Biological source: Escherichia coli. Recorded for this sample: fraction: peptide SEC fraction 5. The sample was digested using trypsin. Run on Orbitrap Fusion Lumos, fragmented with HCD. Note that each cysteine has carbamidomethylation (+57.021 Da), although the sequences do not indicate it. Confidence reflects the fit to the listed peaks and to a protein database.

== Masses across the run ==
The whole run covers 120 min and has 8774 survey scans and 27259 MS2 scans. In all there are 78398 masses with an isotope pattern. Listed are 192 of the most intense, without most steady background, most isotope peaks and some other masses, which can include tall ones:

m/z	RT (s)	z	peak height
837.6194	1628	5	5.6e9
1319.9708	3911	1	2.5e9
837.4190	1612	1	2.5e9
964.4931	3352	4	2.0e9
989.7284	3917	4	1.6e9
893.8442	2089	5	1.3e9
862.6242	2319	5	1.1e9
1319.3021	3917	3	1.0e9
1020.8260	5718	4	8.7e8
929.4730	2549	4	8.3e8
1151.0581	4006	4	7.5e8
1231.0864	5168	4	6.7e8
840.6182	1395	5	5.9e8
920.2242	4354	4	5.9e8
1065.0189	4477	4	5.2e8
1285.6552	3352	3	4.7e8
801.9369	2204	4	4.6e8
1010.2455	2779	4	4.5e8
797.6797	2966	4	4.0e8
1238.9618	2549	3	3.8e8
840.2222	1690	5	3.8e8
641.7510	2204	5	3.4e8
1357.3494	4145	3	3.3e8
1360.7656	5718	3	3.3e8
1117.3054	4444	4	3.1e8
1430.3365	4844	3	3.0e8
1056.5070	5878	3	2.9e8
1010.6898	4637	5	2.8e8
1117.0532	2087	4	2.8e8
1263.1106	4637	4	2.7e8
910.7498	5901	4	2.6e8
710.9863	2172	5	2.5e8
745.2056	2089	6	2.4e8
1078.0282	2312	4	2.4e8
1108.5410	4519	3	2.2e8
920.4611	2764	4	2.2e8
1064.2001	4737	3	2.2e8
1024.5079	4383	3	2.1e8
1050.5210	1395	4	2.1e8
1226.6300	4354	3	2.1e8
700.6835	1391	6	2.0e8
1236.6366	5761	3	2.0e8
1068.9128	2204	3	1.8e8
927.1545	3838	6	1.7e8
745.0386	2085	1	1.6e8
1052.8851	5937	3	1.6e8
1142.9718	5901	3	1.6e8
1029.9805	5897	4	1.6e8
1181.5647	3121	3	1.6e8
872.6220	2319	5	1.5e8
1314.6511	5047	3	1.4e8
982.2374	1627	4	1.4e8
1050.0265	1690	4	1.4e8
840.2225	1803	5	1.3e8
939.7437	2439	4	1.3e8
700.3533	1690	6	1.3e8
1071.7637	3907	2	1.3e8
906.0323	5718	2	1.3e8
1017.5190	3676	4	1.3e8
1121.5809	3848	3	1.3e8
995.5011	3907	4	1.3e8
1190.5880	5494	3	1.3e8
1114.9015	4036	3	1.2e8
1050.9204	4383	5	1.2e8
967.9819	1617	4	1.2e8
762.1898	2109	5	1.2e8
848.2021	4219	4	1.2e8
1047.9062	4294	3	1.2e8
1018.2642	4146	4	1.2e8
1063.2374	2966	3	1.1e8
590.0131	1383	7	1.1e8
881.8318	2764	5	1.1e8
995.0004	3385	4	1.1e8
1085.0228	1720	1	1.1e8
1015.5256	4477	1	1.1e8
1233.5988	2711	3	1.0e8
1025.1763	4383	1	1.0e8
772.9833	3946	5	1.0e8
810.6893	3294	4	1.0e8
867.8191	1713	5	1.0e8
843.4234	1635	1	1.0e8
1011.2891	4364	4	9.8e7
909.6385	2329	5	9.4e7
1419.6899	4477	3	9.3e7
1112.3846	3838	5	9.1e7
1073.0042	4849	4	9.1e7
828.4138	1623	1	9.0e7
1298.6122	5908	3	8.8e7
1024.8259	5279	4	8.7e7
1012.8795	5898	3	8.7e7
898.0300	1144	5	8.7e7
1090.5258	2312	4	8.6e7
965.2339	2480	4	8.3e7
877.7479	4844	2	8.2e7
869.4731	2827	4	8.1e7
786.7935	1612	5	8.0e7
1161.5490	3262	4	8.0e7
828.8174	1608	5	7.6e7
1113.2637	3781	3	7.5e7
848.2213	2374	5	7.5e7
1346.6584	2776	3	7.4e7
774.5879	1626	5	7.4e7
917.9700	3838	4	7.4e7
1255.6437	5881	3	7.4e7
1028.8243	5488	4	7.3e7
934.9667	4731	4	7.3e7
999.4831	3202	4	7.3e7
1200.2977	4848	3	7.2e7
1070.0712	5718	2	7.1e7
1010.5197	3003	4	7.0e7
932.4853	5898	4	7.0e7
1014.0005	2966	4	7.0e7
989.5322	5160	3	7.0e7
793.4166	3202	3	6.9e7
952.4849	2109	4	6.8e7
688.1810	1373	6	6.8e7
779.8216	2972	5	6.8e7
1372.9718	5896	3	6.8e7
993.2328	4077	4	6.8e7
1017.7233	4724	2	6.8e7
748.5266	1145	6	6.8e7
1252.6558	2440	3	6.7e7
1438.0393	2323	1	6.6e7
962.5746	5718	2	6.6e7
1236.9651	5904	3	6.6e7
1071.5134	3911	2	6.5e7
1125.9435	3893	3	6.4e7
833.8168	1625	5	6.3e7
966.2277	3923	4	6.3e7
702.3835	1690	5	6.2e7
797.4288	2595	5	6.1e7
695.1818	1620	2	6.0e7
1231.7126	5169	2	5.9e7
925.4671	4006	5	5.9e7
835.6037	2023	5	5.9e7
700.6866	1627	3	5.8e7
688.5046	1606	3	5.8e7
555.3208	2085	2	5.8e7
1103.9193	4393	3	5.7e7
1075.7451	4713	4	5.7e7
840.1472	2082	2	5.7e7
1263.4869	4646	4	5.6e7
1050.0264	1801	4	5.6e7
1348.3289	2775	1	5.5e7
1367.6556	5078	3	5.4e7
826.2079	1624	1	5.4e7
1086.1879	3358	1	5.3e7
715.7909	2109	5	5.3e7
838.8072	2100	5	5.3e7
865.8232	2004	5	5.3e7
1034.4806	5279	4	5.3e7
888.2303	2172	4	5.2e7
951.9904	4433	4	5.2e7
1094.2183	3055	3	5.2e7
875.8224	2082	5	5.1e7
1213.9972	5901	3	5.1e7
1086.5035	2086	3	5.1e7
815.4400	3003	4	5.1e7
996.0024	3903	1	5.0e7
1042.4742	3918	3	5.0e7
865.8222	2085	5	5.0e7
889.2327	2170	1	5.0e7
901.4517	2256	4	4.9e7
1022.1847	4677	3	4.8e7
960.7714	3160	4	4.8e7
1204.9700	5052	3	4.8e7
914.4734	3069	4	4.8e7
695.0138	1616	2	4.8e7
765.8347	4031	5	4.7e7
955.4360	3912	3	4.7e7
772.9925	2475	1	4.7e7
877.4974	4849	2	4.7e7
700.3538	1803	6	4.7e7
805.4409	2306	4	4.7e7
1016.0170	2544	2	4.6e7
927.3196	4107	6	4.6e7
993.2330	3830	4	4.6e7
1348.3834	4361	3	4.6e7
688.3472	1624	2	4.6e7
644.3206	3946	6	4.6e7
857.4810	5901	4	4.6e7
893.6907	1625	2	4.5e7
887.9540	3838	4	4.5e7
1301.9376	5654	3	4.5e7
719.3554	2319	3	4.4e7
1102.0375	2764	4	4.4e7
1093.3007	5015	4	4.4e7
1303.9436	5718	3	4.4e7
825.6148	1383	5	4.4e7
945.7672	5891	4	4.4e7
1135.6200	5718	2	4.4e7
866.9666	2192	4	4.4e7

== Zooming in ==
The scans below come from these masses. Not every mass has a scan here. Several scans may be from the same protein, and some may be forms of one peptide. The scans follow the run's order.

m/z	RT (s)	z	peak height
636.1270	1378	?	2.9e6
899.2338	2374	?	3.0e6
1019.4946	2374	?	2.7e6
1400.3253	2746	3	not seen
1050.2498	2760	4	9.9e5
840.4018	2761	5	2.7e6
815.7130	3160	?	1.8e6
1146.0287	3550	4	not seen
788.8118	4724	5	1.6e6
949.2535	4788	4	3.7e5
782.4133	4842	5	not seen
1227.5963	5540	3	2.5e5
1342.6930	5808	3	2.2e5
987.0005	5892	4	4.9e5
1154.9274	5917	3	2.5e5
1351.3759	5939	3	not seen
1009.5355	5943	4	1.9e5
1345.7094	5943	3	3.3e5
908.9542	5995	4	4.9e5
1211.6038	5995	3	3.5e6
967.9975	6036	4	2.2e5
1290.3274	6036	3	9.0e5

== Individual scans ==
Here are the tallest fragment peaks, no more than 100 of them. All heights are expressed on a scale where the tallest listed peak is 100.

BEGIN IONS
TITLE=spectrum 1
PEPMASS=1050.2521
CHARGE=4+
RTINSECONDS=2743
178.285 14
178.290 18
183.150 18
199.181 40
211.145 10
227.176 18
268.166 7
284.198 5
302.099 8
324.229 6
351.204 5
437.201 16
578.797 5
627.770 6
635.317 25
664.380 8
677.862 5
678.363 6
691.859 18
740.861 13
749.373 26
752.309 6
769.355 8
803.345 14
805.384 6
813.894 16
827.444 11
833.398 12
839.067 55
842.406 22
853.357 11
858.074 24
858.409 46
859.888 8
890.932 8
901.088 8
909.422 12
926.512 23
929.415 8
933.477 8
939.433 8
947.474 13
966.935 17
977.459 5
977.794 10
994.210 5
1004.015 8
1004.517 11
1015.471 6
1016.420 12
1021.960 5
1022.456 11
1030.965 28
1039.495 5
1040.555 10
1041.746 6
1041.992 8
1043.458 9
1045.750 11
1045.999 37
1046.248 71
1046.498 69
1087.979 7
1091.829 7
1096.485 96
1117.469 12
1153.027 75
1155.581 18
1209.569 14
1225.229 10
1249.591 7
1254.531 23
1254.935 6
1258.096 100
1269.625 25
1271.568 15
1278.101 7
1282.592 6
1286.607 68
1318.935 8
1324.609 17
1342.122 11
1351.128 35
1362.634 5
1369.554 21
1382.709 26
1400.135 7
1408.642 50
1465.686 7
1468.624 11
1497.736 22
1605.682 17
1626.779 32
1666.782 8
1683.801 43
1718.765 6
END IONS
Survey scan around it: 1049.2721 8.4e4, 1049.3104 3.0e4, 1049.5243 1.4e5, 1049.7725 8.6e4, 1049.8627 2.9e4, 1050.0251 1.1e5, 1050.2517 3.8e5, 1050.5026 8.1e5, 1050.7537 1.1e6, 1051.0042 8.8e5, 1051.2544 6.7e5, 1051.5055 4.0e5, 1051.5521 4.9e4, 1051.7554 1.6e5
Sequence: IIGATAHYVNDNLDEGPIIMQDVIHVDHTYTAEDMMR
Confidence: 99%
From: Formyltetrahydrofolate deformylase (purU, P37051)
Identified fragments: 437.201 y3 +MMR, 752.309 y6 +AED, 853.357 y7 +T, 1016.420 y8 +Y, 1117.469 y9 +T, 1254.531 y10 +H, 627.770 y10++, 1369.554 y11 +D, 1468.624 y12 +V, 1605.682 y13 +H, 803.345 y13++, 1718.765 y14 +I, 859.888 y14++, 909.422 y15++ +V, 966.935 y16++ +D, 1030.965 y17++ +Q, 1096.485 y18++ +M, 1153.027 y19++ +I, 1209.569 y20++ +I, 1258.096 y21++ +P, 839.067 y21+++, 1286.607 y22++ +G, 858.074 y22+++, 1351.128 y23++ +E, 901.088 y23+++, 1408.642 y24++ +D, 939.433 y24+++, 1324.609 y35+++, 227.176 b2 +II, 284.198 b3 +G, 664.380 b7, 827.444 b8 +Y, 926.512 b9 +V, 1040.555 b10 +N, 1155.581 b11 +D, 1269.625 b12 +N, 635.317 b12++, 1382.709 b13 +L, 691.859 b13++, 1497.736 b14 +D, 749.373 b14++, 1626.779 b15 +E, 813.894 b15++, 1683.801 b16 +G, 842.406 b16++, 890.932 b17++ +P, 947.474 b18++ +I, 1004.015 b19++ +I, 1021.960 y17-H2O++, 1022.456 y17-NH3++, 1087.979 y18-NH3++, 1249.591 y21-NH3++, 1278.101 y22-NH3++, 1342.122 y23-H2O++, 1400.135 y24-NH3++, 740.861 b14-NH3++, 805.384 b15-NH3++, 1666.782 b16-NH3, 833.398 b16-H2O++, 199.181 a2, 1045.750 precursor-H2O++++, 1045.999 precursor-NH3++++, 183.150 internal PI-CO, 211.145 internal PI, 268.166 internal GPI, 302.099 internal DEG, 324.229 internal PII, 858.409 y22+++ M+1, 1004.517 b19++ M+1, 1046.248 precursor-NH3++++ M+1, 1046.498 precursor-NH3++++ M+2

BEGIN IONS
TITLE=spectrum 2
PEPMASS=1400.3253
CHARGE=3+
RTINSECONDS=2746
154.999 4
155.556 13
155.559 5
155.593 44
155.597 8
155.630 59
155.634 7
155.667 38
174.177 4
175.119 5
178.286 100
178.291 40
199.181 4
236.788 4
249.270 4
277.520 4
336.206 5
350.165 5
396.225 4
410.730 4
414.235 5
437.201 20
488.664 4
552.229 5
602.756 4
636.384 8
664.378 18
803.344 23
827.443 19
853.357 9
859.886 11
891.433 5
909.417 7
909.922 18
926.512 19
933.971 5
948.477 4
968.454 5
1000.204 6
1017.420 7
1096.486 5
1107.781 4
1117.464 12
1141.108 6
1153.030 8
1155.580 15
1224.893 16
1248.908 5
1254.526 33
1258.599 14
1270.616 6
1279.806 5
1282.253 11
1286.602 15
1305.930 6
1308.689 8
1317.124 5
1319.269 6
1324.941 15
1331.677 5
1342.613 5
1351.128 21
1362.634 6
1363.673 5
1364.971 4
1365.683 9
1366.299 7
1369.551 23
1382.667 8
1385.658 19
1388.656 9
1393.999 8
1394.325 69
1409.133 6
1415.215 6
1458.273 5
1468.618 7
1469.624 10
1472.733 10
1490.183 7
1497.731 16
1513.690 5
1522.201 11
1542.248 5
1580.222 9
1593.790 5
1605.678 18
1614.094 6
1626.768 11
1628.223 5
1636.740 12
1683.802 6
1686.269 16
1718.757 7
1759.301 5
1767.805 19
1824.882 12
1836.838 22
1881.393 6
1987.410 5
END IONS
Sequence: IIGATAHYVNDNLDEGPIIMQDVIHVDHTYTAEDMMR as its M+1 isotope
Confidence: 90%
From: Formyltetrahydrofolate deformylase (purU, P37051)
Identified fragments: 175.119 y1 +R, 437.201 y3 +MM, 552.229 y4 +D, 853.357 y7 +TAE, 1117.464 y9 +TY, 1254.526 y10 +H, 1369.551 y11 +D, 1468.618 y12 +V, 1605.678 y13 +H, 803.344 y13++, 1718.757 y14 +I, 859.886 y14++, 909.417 y15++ +V, 1096.486 y18++ +MQD, 1153.030 y19++ +I, 1286.602 y22++ +GPI, 1351.128 y23++ +E, 1522.201 y26++ +NLD, 1636.740 y28++ +ND, 1686.269 y29++ +V, 1767.805 y30++ +Y, 664.378 b7, 827.443 b8 +Y, 926.512 b9 +V, 1155.580 b11 +ND, 1497.731 b14 +NLD, 1626.768 b15 +E, 1683.802 b16 +G, 1365.683 b25++, 1415.215 b26++ +V, 1472.733 b27++ +D, 1881.393 b34++, 1342.613 y23-NH3++, 1513.690 y26-NH3++, 1628.223 y28-NH3++, 1759.301 y30-NH3++, 199.181 a2, 636.384 a7, 1393.999 precursor-H2O+++, 1394.325 precursor-NH3+++, 909.922 y15++ M+1, 1469.624 y12 M+1

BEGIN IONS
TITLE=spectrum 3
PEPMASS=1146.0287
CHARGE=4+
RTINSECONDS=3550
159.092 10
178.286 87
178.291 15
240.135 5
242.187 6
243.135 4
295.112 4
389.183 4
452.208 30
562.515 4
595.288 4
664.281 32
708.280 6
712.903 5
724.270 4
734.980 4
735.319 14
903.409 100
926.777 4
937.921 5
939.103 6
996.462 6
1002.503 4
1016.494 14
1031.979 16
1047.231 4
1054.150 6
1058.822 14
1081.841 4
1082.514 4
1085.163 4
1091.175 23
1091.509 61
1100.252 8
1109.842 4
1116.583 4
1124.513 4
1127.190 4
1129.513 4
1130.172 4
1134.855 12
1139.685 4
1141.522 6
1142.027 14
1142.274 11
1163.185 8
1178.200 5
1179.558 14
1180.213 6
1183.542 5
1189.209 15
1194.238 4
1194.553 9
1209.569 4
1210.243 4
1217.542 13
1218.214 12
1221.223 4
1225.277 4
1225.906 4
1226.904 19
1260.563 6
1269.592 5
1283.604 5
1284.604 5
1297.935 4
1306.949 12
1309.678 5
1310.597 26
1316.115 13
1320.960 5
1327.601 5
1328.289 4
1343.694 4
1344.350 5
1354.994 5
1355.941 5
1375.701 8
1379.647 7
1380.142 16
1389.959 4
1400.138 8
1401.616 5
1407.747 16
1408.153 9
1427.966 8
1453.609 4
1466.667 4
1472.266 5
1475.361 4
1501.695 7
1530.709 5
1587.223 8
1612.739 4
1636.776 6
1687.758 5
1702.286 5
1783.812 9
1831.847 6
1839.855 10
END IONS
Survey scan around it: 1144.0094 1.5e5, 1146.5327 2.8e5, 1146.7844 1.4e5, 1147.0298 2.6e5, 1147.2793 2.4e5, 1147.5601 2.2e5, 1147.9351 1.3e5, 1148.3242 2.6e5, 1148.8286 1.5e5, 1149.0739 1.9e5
Sequence: LEAGDSVWWHCDVIHSVAPVENQQGWGNVMYIPAAPMCEK
Confidence: 90%
From: Uncharacterized protein YbiU (ybiU, P75791)
Identified fragments: 664.281 y5, 735.319 y6 +A, 903.409 y8 +PA, 452.208 y8++, 1016.494 y9 +I, 1179.558 y10 +Y, 1310.597 y11 +M, 243.135 b2 +LE, 996.462 b17++, 1031.979 b18++ +A, 1194.553 b21++ +PVE, 1379.647 b24++ +NQQ, 1408.153 b25++ +G, 939.103 b25+++, 1091.175 b29+++, 1134.855 b30+++ +M, 1189.209 b31+++ +Y, 1839.855 b32++ +I, 1226.904 b32+++, 1380.142 y25-NH3++, 937.921 b16-H2O++, 1141.522 precursor-H2O++++, 240.135 internal PAA, 295.112 internal MY, 159.092 W immonium, 1091.509 b29+++ M+1

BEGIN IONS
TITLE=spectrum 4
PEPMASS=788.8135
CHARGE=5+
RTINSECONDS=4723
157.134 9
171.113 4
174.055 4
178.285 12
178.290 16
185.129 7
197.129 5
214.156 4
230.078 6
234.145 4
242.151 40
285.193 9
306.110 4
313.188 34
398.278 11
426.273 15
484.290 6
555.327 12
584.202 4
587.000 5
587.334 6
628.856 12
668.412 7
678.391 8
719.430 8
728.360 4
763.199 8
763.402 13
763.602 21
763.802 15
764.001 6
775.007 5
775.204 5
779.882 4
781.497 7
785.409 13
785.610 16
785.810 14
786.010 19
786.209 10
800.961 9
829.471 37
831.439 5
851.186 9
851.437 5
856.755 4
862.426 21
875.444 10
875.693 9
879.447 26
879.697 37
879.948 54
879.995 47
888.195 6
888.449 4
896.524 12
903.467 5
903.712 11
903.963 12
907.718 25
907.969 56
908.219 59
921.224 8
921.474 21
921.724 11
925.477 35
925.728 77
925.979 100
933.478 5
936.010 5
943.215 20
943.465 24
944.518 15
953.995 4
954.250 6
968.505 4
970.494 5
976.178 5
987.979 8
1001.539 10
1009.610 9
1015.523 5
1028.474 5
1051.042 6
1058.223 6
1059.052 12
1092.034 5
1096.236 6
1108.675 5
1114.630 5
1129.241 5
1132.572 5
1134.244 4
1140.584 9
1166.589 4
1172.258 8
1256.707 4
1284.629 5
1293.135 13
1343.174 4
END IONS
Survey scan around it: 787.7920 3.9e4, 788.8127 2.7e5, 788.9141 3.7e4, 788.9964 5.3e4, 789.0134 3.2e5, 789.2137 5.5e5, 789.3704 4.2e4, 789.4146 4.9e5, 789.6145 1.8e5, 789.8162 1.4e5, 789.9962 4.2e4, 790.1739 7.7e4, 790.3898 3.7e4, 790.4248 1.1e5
Sequence: AGIALNDNFVKLVSW(diox)YDNETGYSNKVLDLIAHISK
Confidence: 85%
From: Glyceraldehyde-3-phosphate dehydrogenase A (gapA, P0A9B4)
Identified fragments: 234.145 y2 +SK, 484.290 y4 +HI, 555.327 y5 +A, 668.412 y6 +I, 781.497 y7 +L, 896.524 y8 +D, 1009.610 y9 +L, 1108.675 y10 +V, 719.430 y13++ +SNK, 800.961 y14++ +Y, 829.471 y15++ +G, 879.995 y16++ +T, 587.000 y16+++, 944.518 y17++ +E, 1001.539 y18++ +N, 1059.052 y19++ +D, 1140.584 y20++ +Y, 1293.135 y22++ +SW(diox), 862.426 y22+++, 1134.244 y29+++, 1172.258 y30+++ +N, 763.199 y33^5 +IAL, 242.151 b3 +AGI, 313.188 b4 +A, 426.273 b5 +L, 1015.523 b10, 1256.707 b12 +KL, 628.856 b12++, 678.391 b13++ +V, 1129.241 b30+++, 936.010 y17-NH3++, 1284.629 y22-NH3++, 903.467 b16-H2O++, 903.963 b16-NH3++, 214.156 a3, 285.193 a4, 398.278 a5, 785.409 precursor-NH3^5, 584.202 internal SW(diox)YD, 587.334 y16+++ M+1, 763.402 y33^5 M+1, 763.602 y33^5 M+2, 763.802 y33^5 M+3, 785.610 precursor-NH3^5 M+1, 785.810 precursor-NH3^5 M+2, 786.010 precursor-NH3^5 M+3

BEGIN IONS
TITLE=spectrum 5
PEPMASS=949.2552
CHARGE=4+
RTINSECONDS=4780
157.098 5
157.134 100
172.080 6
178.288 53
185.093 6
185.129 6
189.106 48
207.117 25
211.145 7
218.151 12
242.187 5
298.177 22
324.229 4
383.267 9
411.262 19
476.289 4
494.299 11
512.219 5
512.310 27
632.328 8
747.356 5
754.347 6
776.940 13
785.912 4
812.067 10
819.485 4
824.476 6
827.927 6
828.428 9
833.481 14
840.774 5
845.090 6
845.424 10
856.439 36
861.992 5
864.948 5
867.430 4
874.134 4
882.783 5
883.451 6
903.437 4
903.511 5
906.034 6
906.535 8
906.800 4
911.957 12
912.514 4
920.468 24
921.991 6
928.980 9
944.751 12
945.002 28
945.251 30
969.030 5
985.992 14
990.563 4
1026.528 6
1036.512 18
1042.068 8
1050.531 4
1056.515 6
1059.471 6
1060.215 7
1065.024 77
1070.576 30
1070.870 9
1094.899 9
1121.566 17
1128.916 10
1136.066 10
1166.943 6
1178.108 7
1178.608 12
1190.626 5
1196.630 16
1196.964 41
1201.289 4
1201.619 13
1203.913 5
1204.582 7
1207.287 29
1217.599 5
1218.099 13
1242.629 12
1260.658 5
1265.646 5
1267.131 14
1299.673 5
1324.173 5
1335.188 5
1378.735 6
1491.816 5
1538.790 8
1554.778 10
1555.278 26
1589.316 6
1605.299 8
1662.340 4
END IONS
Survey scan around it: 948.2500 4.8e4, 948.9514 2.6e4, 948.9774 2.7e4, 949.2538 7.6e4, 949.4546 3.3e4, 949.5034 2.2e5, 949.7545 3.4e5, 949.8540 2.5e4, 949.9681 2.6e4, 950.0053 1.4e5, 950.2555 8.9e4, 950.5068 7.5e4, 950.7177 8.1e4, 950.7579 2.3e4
Sequence: unassigned

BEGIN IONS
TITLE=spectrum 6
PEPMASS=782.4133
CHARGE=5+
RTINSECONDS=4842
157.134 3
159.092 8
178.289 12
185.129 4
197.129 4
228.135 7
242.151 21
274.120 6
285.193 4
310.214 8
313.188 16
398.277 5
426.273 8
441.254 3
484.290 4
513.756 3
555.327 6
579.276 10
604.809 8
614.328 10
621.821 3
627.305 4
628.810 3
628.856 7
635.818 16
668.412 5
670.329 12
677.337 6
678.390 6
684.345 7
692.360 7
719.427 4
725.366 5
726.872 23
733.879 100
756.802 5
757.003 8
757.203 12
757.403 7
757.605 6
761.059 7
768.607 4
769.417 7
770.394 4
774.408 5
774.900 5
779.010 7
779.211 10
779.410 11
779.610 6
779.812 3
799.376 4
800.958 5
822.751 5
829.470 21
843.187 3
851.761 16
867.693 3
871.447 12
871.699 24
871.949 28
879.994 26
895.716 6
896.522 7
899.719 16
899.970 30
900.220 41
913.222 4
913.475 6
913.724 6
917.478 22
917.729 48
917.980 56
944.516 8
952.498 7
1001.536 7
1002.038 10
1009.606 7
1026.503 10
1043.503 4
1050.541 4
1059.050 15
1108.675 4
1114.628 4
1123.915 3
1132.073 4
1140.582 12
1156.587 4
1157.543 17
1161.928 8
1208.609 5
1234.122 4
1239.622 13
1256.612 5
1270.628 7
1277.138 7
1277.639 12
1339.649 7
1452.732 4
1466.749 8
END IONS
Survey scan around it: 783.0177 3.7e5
Compared with scan 4, the neutral mass is about 32.00 Da lighter. Shared peaks include scan 4's y13++, y14++, y15++, y16++, y17++, y18++, y19++ and y20++. Shifted by that mass, divided by the ion's charge: that scan's y22++ to 1277.138, y22+++ to 851.761, y33^5 to 756.802.
Sequence: AGIALNDNFVKLVSWYDNETGYSNKVLDLIAHISK
Confidence: 99%
From: Glyceraldehyde-3-phosphate dehydrogenase A (gapA, P0A9B4)
Identified fragments: 484.290 y4, 555.327 y5 +A, 668.412 y6 +I, 896.522 y8 +DL, 1009.606 y9 +L, 1108.675 y10 +V, 719.427 y13++ +SNK, 800.958 y14++ +Y, 829.470 y15++ +G, 879.994 y16++ +T, 944.516 y17++ +E, 1001.536 y18++ +N, 1059.050 y19++ +D, 1140.582 y20++ +Y, 822.751 y21+++ +W, 1277.138 y22++ +S, 851.761 y22+++, 756.802 y33^5, 242.151 b3 +AGI, 313.188 b4 +A, 426.273 b5 +L, 628.856 b12++, 678.390 b13++ +V, 1050.541 y19-NH3++, 1132.073 y20-NH3++, 285.193 a4, 398.277 a5, 779.010 precursor-NH3^5, 159.092 W immonium, 757.003 y33^5 M+1, 757.203 y33^5 M+2, 757.403 y33^5 M+3, 779.211 precursor-NH3^5 M+1, 779.410 precursor-NH3^5 M+2, 779.610 precursor-NH3^5 M+3, 1002.038 y18++ M+1, 1277.639 y22++ M+1

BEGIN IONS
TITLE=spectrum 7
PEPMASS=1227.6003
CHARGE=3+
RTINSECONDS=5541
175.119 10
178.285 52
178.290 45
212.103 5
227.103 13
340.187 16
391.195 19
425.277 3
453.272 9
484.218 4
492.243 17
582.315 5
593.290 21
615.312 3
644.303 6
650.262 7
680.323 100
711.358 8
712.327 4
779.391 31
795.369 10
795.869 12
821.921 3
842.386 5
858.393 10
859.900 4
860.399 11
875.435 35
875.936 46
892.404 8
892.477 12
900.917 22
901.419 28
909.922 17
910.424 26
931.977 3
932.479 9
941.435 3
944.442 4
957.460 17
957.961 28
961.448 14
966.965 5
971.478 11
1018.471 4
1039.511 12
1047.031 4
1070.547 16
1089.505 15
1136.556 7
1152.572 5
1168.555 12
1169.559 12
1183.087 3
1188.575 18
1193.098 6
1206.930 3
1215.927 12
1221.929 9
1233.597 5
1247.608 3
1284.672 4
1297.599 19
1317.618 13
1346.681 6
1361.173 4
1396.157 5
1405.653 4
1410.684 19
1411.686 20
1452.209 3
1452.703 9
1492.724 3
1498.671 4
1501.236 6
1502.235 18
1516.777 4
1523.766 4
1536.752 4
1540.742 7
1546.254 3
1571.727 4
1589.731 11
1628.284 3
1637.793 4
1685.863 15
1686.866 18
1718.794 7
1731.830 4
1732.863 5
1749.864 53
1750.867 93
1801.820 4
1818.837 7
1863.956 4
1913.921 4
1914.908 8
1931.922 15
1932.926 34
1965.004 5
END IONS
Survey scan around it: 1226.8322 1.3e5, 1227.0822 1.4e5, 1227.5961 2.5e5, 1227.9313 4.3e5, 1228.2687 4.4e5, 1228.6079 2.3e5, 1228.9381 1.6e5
Sequence: TLGCW(diox)PLTGAVESNAQTLPEIIEEM(ox)LVSTTSER
Confidence: 85%
From: Sulfate adenylyltransferase subunit 2 (cysD, Q8X7X4)
Identified fragments: 175.119 y1 +R, 391.195 y3 +SE, 492.243 y4 +T, 593.290 y5 +T, 680.323 y6 +S, 779.391 y7 +V, 892.477 y8 +L, 1039.511 y9 +M(ox), 1168.555 y10 +E, 1297.599 y11 +E, 1410.684 y12 +I, 1523.766 y13 +I, 1749.864 y15 +PE, 875.435 y15++, 931.977 y16++ +L, 650.262 b5, 860.399 b7 +PL, 961.448 b8 +T, 1018.471 b9 +G, 1089.505 b10 +A, 1188.575 b11 +V, 1317.618 b12 +E, 1589.731 b15 +SNA, 1818.837 b17 +QT, 1931.922 b18 +L, 1233.597 y11-CH4SO, 1346.681 y12-CH4SO, 1685.863 y15-CH4SO, 842.386 b7-H2O, 1571.727 b15-H2O, 1801.820 b17-NH3, 1913.921 b18-H2O, 1914.908 b18-NH3, 1221.929 precursor-NH3+++, 340.187 internal LPE, 453.272 internal LPEI, 582.315 internal PEIIE, 711.358 internal PEIIEE, 875.936 y15++ M+1, 1169.559 y10 M+1, 1411.686 y12 M+1, 1686.866 y15-CH4SO M+1, 1750.867 y15 M+1

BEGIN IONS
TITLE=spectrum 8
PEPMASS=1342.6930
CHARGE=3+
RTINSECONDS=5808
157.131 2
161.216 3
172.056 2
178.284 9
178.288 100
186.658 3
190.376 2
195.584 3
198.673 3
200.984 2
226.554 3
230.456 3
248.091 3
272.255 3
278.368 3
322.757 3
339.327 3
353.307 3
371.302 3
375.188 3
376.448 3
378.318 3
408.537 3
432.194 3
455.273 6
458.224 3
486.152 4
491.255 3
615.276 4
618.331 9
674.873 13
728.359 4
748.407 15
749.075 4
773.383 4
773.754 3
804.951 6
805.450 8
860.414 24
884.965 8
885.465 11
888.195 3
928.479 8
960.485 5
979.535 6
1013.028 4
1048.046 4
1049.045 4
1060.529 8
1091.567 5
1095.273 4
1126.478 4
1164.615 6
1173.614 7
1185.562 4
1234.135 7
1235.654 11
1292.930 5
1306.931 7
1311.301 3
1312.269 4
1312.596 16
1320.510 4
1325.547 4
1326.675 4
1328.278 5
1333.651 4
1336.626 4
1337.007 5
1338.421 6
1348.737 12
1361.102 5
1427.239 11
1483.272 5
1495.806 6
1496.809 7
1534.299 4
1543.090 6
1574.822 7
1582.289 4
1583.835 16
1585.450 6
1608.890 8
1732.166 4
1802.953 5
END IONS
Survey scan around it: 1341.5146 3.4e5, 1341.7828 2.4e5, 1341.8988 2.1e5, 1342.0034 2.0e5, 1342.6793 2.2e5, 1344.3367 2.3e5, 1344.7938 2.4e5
Sequence: RLGQPQDIANAALFLCSPAASWVSGQILTVSGGGVQELN as its M+1 isotope
Confidence: 55%
Also possible: RLGQPQDIANAALFLCSPAASWVSGQ(deam)ILTVSGGGVQELN (30%)
From: 7alpha-hydroxysteroid dehydrogenase (hdhA, P0AET9)
Identified fragments for the leading candidate: 375.188 y3 +ELN, 773.383 y8, 860.414 y9 +S, 1060.529 y11 +TV, 1173.614 y12 +L, 455.273 b4, 979.535 b9, 1164.615 b11 +NA, 1235.654 b12 +A, 618.331 b12++, 1348.737 b13 +L, 674.873 b13++, 1495.806 b14 +F, 748.407 b14++, 1608.890 b15 +L, 804.951 b15++, 884.965 b16++ +C, 928.479 b17++ +S, 1048.046 b20++ +PAA, 1091.567 b21++ +S, 1234.135 b23++ +WV, 1483.272 b28++, 1574.822 b30-NH3++, 805.450 b15++ M+1, 885.465 b16++ M+1, 1496.809 b14 M+1

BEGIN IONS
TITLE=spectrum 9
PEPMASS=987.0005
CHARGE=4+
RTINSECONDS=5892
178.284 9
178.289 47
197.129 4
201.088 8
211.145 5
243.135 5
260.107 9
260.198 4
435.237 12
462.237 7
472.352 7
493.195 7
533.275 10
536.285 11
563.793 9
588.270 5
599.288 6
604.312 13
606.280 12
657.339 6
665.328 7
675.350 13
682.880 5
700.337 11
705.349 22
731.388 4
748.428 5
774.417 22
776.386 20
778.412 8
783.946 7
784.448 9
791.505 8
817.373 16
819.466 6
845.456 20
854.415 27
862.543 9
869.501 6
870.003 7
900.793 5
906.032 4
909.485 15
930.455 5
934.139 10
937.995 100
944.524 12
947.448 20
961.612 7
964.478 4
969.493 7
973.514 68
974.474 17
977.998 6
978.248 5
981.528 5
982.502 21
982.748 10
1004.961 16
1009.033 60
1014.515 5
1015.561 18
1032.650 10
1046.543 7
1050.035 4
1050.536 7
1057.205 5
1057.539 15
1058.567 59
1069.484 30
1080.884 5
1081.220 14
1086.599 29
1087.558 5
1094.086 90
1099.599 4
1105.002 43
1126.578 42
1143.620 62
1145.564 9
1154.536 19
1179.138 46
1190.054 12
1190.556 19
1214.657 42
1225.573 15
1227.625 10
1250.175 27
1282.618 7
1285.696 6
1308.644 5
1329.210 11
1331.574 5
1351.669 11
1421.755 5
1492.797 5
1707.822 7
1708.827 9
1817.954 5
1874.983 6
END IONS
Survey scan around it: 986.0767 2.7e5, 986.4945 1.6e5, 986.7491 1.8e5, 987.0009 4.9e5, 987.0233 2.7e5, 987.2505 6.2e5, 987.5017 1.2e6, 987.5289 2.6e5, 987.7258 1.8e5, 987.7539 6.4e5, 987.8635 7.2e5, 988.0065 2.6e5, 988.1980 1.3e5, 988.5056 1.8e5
Sequence: EALEACSVDLVALRQELEAFIEQTTPVLPASEEER as its M+2 isotope
Confidence: 50%
Also possible: EALEACSVDLVALRQ(deam)ELEAFIEQTTPVLPASEEER as its M+1 isotope (10%)
From: ATP-dependent Clp protease ATP-binding subunit ClpA (clpA, P0ABI1), if the peptide is right
Identified fragments for the leading candidate: 817.373 y7, 930.455 y8 +L, 1126.578 y10 +PV, 563.793 y10++, 1227.625 y11 +T, 201.088 b2 +EA

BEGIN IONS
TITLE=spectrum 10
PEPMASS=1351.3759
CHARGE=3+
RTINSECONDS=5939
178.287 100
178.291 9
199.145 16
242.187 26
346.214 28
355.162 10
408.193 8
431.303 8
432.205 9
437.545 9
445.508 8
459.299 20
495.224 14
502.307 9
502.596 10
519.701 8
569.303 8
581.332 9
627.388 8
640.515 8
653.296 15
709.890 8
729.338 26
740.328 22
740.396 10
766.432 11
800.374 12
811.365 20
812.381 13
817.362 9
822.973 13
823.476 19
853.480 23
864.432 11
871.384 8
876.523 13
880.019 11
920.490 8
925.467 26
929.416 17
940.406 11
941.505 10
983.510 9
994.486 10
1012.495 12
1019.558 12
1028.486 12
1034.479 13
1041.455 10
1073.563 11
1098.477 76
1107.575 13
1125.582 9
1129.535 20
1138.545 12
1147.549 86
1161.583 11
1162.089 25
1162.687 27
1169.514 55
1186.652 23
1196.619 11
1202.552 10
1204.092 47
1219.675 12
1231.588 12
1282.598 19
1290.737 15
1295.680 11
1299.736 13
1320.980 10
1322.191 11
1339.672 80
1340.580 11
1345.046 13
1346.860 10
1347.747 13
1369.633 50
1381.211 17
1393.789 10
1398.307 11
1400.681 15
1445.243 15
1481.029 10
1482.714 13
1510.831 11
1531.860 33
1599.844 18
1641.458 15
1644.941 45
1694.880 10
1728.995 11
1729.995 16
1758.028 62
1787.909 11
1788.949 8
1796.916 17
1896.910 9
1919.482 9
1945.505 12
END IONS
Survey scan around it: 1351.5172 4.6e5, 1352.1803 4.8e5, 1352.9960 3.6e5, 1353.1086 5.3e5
Sequence: VVFIPNYSVSLAQLIIPAADLSEQISLAGTEASGTSNM(ox)K as its M+1 isotope
Confidence: 99%
From: Glycogen phosphorylase (glgP, P0AC86)
Identified fragments: 408.193 y3 +NM(ox)K, 495.224 y4 +S, 653.296 y6 +GT, 740.328 y7 +S, 811.365 y8 +A, 940.406 y9 +E, 1041.455 y10 +T, 1098.477 y11 +G, 1169.514 y12 +A, 1282.598 y13 +L, 1369.633 y14 +S, 1482.714 y15 +I, 1147.549 y23++, 1204.092 y24++ +I, 1381.211 y27++ +QLI, 1796.916 y35++, 199.145 b2 +VV, 346.214 b3 +F, 459.299 b4 +I, 920.490 b8, 1019.558 b9 +V, 1219.675 b11 +SL, 1531.860 b14 +AQL, 1644.941 b15 +I, 1758.028 b16 +I, 1034.479 y11-CH4SO, 1138.545 y23-H2O++, 1787.909 y35-H2O++, 431.303 a4, 1345.046 precursor-H2O+++, 355.162 internal PAAD

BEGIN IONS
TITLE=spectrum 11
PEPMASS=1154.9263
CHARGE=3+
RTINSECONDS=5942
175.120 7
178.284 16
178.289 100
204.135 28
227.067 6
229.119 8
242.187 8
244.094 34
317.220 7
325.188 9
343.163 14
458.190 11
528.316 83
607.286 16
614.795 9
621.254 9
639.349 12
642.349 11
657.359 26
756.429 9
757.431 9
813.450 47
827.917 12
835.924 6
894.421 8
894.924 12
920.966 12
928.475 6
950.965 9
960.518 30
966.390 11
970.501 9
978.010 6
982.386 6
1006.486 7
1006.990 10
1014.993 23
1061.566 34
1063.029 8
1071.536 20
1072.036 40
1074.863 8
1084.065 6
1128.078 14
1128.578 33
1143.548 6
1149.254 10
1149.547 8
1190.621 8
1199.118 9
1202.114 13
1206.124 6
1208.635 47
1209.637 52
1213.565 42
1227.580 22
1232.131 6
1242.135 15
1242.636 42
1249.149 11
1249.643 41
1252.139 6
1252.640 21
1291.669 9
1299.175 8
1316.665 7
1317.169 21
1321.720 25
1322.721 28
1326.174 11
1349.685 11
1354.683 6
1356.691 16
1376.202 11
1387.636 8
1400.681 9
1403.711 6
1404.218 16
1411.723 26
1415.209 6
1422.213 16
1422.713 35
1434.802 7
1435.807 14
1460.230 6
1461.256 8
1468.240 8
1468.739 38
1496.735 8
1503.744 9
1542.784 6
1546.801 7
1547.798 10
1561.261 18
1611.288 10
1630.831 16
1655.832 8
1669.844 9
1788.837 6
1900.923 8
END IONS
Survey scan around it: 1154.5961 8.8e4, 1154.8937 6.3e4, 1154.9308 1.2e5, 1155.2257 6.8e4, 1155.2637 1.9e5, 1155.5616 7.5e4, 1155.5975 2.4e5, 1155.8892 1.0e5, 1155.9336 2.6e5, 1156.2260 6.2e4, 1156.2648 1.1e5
Sequence: LDLSNVADTEEDRDTLLQLLFTFGVEPNIGK
Confidence: 99%
From: Elongation factor P--(R)-beta-lysine ligase (epmA, P0A8N9)
Identified fragments: 204.135 y2 +GK, 317.220 y3 +I, 528.316 y5 +PN, 657.359 y6 +E, 756.429 y7 +V, 813.450 y8 +G, 960.518 y9 +F, 1061.566 y10 +T, 1208.635 y11 +F, 1321.720 y12 +L, 1434.802 y13 +L, 229.119 b2 +LD, 642.349 b6, 894.421 b16++, 1900.923 b17 +L, 950.965 b17++, 1014.993 b18++ +Q, 1071.536 b19++ +L, 1128.078 b20++ +L, 1252.139 b22++ +FT, 1403.711 b25++ +FGV, 1468.240 b26++ +E, 639.349 y6-H2O, 1190.621 y11-H2O, 1006.486 b18-NH3++, 1063.029 b19-NH3++, 1316.665 b23-H2O++, 1317.169 b23-NH3++, 1149.254 precursor-NH3+++, 325.188 internal PNI, 894.924 b16++ M+1, 1006.990 b18-NH3++ M+1, 1072.036 b19++ M+1, 1128.578 b20++ M+1, 1209.637 y11 M+1, 1322.721 y12 M+1, 1404.218 b25++ M+1

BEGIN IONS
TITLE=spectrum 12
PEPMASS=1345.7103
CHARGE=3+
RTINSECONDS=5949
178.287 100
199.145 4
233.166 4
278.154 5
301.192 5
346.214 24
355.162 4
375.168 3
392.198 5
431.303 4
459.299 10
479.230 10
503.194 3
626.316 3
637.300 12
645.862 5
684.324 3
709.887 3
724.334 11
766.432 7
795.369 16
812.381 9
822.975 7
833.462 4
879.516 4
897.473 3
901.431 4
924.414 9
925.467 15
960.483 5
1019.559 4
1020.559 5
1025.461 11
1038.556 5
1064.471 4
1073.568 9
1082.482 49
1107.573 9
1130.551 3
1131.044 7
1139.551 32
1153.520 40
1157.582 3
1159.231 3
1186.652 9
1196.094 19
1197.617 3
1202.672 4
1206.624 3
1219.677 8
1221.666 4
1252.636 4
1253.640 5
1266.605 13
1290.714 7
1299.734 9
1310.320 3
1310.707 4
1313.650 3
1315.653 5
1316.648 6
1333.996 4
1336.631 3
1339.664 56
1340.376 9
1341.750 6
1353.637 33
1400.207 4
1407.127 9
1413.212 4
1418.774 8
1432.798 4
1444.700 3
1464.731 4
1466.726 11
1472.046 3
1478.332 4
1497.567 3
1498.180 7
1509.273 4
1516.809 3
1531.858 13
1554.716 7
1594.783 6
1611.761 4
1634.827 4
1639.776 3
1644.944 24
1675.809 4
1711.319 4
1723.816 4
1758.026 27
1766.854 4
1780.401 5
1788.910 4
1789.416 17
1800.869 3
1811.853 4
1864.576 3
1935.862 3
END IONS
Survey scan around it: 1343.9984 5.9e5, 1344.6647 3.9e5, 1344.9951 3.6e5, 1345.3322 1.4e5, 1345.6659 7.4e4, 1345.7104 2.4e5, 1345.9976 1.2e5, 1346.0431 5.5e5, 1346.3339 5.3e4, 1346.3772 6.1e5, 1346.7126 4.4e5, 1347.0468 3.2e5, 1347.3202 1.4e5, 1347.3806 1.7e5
Sequence: VVFIPNYSVSLAQLIIPAADLSEQISLAGTEASGTSNMK
Confidence: 99%
From: Glycogen phosphorylase (glgP, P0AC86)
Identified fragments: 278.154 y2 +MK, 392.198 y3 +N, 479.230 y4 +S, 637.300 y6 +GT, 724.334 y7 +S, 795.369 y8 +A, 924.414 y9 +E, 1025.461 y10 +T, 1082.482 y11 +G, 1153.520 y12 +A, 1266.605 y13 +L, 1353.637 y14 +S, 1466.726 y15 +I, 1594.783 y16 +Q, 1723.816 y17 +E, 1139.551 y23++, 1196.094 y24++ +I, 1252.636 y25++ +I, 1788.910 y35++, 199.145 b2 +VV, 346.214 b3 +F, 459.299 b4 +I, 833.462 b7 +PNY, 1019.559 b9 +SV, 1219.677 b11 +SL, 1290.714 b12 +A, 1418.774 b13 +Q, 1531.858 b14 +L, 1644.944 b15 +I, 1758.026 b16 +I, 375.168 y3-NH3, 1064.471 y11-H2O, 1130.551 y23-H2O++, 1131.044 y23-NH3++, 1400.207 y28-NH3++, 1780.401 y35-NH3++, 431.303 a4, 355.162 internal PAAD, 1020.559 b9 M+1, 1789.416 y35++ M+1

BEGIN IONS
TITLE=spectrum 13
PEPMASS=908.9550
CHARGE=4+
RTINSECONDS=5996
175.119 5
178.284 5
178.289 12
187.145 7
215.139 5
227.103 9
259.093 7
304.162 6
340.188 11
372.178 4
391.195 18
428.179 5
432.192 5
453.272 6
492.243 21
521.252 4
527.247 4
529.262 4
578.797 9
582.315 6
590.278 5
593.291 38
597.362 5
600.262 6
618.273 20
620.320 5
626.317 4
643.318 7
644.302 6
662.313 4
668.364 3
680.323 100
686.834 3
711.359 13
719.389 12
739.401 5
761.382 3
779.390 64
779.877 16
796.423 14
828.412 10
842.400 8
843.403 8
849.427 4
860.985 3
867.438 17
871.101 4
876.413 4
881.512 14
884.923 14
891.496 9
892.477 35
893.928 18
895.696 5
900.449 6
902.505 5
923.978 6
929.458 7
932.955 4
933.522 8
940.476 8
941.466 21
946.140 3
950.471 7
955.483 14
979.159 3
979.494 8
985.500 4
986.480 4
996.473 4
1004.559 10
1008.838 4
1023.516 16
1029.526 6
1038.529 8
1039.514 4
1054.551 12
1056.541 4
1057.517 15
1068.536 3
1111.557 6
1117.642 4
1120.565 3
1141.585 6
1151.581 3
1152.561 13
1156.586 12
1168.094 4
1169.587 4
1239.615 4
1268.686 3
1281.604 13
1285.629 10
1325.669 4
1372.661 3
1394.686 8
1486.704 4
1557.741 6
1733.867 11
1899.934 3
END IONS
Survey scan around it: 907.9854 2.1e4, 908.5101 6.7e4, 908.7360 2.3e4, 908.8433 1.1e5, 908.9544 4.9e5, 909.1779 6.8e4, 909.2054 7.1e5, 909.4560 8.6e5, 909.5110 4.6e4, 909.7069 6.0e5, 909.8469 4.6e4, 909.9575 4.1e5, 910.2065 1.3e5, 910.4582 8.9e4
Relative to scan 7, this peptide measures about 47.99 Da lighter. Shared peaks include that scan's y1, y3, y4, y5, y6, y7 and y8.
Sequence: TLGCWPLTGAVESNAQTLPEIIEEMLVSTTSER
Confidence: 99%
From: Sulfate adenylyltransferase subunit 2 (cysD, Q8X7X4)
Identified fragments: 175.119 y1 +R, 304.162 y2 +E, 391.195 y3 +S, 492.243 y4 +T, 593.291 y5 +T, 680.323 y6 +S, 779.390 y7 +V, 892.477 y8 +L, 1023.516 y9 +M, 1152.561 y10 +E, 1281.604 y11 +E, 1394.686 y12 +I, 1733.867 y15 +PEI, 867.438 y15++, 923.978 y16++ +L, 1038.529 y18++ +QT, 215.139 b2 +TL, 432.192 b4 +GC, 618.273 b5 +W, 828.412 b7 +PL, 929.458 b8 +T, 986.480 b9 +G, 1057.517 b10 +A, 1156.586 b11 +V, 1285.629 b12 +E, 1372.661 b13 +S, 1486.704 b14 +N, 1557.741 b15 +A, 1899.934 b18 +QTL, 662.313 y6-H2O, 761.382 y7-H2O, 1029.526 y18-H2O++, 600.262 b5-H2O, 1039.514 b10-H2O, 187.145 a2, 590.278 a5, 227.103 internal PE, 259.093 internal EE, 340.188 internal LPE, 372.178 internal IEE, 453.272 internal LPEI, 582.315 internal PEIIE, 711.359 internal PEIIEE
Likely also present: AGKPLLIIAEDVEGEALATLVVNTMR (3+), giving 521.252 y4, 620.320 y5, 719.389 y6, 933.522 y8, 1004.559 y9, 1117.642 y10

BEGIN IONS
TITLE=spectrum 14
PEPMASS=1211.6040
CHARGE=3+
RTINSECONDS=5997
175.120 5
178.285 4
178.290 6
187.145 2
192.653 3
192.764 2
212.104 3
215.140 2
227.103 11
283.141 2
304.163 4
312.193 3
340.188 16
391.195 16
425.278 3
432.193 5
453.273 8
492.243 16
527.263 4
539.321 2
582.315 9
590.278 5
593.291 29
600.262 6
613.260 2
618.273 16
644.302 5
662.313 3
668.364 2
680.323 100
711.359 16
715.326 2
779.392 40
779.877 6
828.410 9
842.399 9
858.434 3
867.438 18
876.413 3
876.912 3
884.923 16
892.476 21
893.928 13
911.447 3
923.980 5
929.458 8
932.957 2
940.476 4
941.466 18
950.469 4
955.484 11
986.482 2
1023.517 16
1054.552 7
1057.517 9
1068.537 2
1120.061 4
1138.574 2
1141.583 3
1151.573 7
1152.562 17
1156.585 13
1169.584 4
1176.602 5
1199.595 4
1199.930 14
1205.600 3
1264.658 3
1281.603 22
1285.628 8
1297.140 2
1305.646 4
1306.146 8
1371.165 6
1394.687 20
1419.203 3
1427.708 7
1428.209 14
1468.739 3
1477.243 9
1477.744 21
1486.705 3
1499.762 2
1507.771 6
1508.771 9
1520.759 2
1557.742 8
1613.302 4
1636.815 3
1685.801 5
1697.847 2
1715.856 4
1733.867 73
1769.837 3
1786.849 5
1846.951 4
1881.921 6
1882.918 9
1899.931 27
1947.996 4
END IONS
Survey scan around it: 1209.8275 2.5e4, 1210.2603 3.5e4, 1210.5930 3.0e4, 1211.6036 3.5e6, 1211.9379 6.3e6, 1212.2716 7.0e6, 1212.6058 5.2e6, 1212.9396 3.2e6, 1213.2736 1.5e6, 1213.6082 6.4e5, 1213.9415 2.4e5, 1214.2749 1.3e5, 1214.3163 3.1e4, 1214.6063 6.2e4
Same neutral mass as scan 13, at another charge and at about the same time. Recurring here: scan 13's y8, y9, y10, y11, y12, y15, y15++ and y16++.
Sequence: TLGCWPLTGAVESNAQTLPEIIEEMLVSTTSER
Confidence: 99%
From: Sulfate adenylyltransferase subunit 2 (cysD, Q8X7X4)
Identified fragments: 175.120 y1 +R, 304.163 y2 +E, 391.195 y3 +S, 492.243 y4 +T, 593.291 y5 +T, 680.323 y6 +S, 779.392 y7 +V, 892.476 y8 +L, 1023.517 y9 +M, 1152.562 y10 +E, 1281.603 y11 +E, 1394.687 y12 +I, 1507.771 y13 +I, 1636.815 y14 +E, 1733.867 y15 +P, 867.438 y15++, 1846.951 y16 +L, 923.980 y16++, 1947.996 y17 +T, 215.140 b2 +TL, 432.193 b4 +GC, 618.273 b5 +W, 715.326 b6 +P, 828.410 b7 +L, 929.458 b8 +T, 986.482 b9 +G, 1057.517 b10 +A, 1156.585 b11 +V, 1285.628 b12 +E, 1486.705 b14 +SN, 1557.742 b15 +A, 1685.801 b16 +Q, 1786.849 b17 +T, 1899.931 b18 +L, 662.313 y6-H2O, 1715.856 y15-H2O, 858.434 y15-H2O++, 1499.762 y28-NH3++, 600.262 b5-H2O, 911.447 b8-H2O, 1138.574 b11-H2O, 1769.837 b17-NH3, 1881.921 b18-H2O, 1882.918 b18-NH3, 187.145 a2, 590.278 a5, 1205.600 precursor-H2O+++, 227.103 internal PE, 312.193 internal PLT, 340.188 internal LPE, 453.273 internal LPEI, 539.321 internal PLTGAV, 582.315 internal PEIIE, 711.359 internal PEIIEE, 1508.771 y13 M+1

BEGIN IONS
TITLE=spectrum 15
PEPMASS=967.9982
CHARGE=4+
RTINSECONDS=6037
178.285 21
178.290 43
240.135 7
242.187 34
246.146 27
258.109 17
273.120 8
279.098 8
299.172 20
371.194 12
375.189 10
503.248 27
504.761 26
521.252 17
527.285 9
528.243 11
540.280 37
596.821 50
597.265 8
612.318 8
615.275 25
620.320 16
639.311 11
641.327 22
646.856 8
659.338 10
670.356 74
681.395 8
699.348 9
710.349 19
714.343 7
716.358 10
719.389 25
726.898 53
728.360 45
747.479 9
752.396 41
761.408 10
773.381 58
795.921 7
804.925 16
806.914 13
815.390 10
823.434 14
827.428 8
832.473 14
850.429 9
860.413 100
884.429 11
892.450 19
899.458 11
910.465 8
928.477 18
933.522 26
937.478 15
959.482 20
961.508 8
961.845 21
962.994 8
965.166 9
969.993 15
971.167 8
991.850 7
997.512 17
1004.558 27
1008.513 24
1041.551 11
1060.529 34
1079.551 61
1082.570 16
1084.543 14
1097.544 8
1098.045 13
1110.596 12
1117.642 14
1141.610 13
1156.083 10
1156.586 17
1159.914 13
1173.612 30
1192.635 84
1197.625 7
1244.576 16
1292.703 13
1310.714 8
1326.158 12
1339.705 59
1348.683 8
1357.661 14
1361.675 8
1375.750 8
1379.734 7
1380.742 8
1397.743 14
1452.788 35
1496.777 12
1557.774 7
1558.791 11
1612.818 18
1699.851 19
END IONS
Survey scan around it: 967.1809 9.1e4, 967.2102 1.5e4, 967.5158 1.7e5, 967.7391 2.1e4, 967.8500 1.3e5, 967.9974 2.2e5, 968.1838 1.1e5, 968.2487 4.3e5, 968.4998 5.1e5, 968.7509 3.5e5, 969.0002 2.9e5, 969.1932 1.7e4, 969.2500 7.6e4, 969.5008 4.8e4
Sequence: LGQPQDIANAALFLCSPAASWVSGQILTVSGGGVQELN
Confidence: 99%
From: 7alpha-hydroxysteroid dehydrogenase (hdhA, P0AET9)
Identified fragments: 246.146 y2 +LN, 375.189 y3 +E, 503.248 y4 +Q, 659.338 y6 +GV, 716.358 y7 +G, 773.381 y8 +G, 860.413 y9 +S, 959.482 y10 +V, 1060.529 y11 +T, 1173.612 y12 +L, 299.172 b3 +LGQ, 639.311 b6 +PQD, 752.396 b7 +I, 823.434 b8 +A, 937.478 b9 +N, 1008.513 b10 +A, 1079.551 b11 +A, 1192.635 b12 +L, 1339.705 b13 +F, 1452.788 b14 +L, 1612.818 b15 +C, 1699.851 b16 +S, 641.327 y6-H2O, 1156.586 y12-NH3, 240.135 internal PAA, 258.109 internal QE, 273.120 internal SGQ, 371.194 internal QEL, 612.318 internal PAASWV

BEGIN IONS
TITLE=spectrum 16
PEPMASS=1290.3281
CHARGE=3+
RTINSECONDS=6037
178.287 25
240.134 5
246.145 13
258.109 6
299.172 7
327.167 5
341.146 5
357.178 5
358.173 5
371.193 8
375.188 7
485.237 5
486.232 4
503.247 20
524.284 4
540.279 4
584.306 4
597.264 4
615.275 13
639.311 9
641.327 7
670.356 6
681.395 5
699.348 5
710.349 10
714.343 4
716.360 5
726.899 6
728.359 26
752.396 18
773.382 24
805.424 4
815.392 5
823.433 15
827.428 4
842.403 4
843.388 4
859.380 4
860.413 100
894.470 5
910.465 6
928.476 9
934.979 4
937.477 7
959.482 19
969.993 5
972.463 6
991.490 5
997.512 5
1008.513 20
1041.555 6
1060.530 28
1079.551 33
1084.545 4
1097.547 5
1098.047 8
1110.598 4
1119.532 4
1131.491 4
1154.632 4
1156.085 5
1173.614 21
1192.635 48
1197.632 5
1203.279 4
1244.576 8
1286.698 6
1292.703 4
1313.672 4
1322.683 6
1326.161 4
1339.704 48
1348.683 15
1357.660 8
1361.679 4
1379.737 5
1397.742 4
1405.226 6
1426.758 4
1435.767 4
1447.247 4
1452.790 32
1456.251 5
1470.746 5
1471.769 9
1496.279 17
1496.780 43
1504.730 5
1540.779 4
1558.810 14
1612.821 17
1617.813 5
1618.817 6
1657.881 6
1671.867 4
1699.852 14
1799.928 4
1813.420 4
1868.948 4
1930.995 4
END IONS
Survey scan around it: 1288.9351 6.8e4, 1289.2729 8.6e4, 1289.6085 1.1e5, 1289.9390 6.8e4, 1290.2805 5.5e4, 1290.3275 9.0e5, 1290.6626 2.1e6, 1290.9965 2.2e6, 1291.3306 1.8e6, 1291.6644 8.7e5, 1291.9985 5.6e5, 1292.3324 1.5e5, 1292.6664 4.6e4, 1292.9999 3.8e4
Same neutral mass as scan 15, in a different charge state and at about the same time. The peaks in common include that scan's y3, y4, y7, y8, y9, y10, y11 and y12.
Sequence: LGQPQDIANAALFLCSPAASWVSGQILTVSGGGVQELN
Confidence: 99%
From: 7alpha-hydroxysteroid dehydrogenase (hdhA, P0AET9)
Identified fragments: 246.145 y2 +LN, 375.188 y3 +E, 503.247 y4 +Q, 716.360 y7 +GGV, 773.382 y8 +G, 860.413 y9 +S, 959.482 y10 +V, 1060.530 y11 +T, 1173.614 y12 +L, 1286.698 y13 +I, 1471.769 y15 +GQ, 1558.810 y16 +S, 1657.881 y17 +V, 1930.995 y19 +SW, 299.172 b3 +LGQ, 524.284 b5 +PQ, 639.311 b6 +D, 752.396 b7 +I, 823.433 b8 +A, 937.477 b9 +N, 1008.513 b10 +A, 1079.551 b11 +A, 1192.635 b12 +L, 1339.704 b13 +F, 1452.790 b14 +L, 1612.821 b15 +C, 1699.852 b16 +S, 357.178 y3-H2O, 485.237 y4-H2O, 584.306 y5-H2O, 641.327 y6-H2O, 842.403 y9-H2O, 843.388 y9-NH3, 1397.742 y14-NH3, 805.424 b8-H2O, 991.490 b10-NH3, 1322.683 b13-NH3, 1435.767 b14-NH3, 1671.867 a16, 240.134 internal PAA, 258.109 internal QE, 327.167 internal SPAA, 341.146 internal PQD, 371.193 internal QEL

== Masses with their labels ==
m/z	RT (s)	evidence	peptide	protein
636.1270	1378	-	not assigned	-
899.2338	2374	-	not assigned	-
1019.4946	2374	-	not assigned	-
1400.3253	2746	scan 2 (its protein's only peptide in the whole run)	IIGATAHYVNDNLDEGPIIMQDVIHVDHTYTAEDMMR as its M+1 isotope	purU (rests on one peptide)
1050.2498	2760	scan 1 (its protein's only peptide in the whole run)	IIGATAHYVNDNLDEGPIIMQDVIHVDHTYTAEDMMR	purU (rests on one peptide)
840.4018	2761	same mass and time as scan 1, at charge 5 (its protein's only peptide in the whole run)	IIGATAHYVNDNLDEGPIIMQDVIHVDHTYTAEDMMR	purU (rests on one peptide)
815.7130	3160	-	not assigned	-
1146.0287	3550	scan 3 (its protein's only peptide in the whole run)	LEAGDSVWWHCDVIHSVAPVENQQGWGNVMYIPAAPMCEK	ybiU (rests on one peptide)
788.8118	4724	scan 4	AGIALNDNFVKLVSW(diox)YDNETGYSNKVLDLIAHISK	gapA
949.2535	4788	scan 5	not assigned	-
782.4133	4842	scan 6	AGIALNDNFVKLVSWYDNETGYSNKVLDLIAHISK	gapA
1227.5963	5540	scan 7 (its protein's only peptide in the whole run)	TLGCW(diox)PLTGAVESNAQTLPEIIEEM(ox)LVSTTSER	cysD (rests on one peptide)
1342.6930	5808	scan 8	RLGQPQDIANAALFLCSPAASWVSGQILTVSGGGVQELN as its M+1 isotope (uncertain)	hdhA
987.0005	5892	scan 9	EALEACSVDLVALRQELEAFIEQTTPVLPASEEER as its M+2 isotope (only a guess)	clpA, if the peptide is right
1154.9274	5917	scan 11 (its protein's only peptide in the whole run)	LDLSNVADTEEDRDTLLQLLFTFGVEPNIGK	epmA (rests on one peptide)
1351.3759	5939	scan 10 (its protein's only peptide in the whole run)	VVFIPNYSVSLAQLIIPAADLSEQISLAGTEASGTSNM(ox)K as its M+1 isotope	glgP (rests on one peptide)
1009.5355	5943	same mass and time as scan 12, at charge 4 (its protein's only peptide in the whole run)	VVFIPNYSVSLAQLIIPAADLSEQISLAGTEASGTSNMK	glgP (rests on one peptide)
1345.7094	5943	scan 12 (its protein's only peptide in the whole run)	VVFIPNYSVSLAQLIIPAADLSEQISLAGTEASGTSNMK	glgP (rests on one peptide)
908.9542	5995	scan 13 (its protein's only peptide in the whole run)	TLGCWPLTGAVESNAQTLPEIIEEMLVSTTSER	cysD (rests on one peptide)
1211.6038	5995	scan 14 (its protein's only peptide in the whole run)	TLGCWPLTGAVESNAQTLPEIIEEMLVSTTSER	cysD (rests on one peptide)
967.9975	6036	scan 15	LGQPQDIANAALFLCSPAASWVSGQILTVSGGGVQELN	hdhA
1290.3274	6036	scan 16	LGQPQDIANAALFLCSPAASWVSGQILTVSGGGVQELN	hdhA

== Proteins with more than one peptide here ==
- Scans 8, 15 and 16: 2 peptides of 7alpha-hydroxysteroid dehydrogenase (hdhA, P0AET9). These scans cover residues 217-255 of its 255 residues.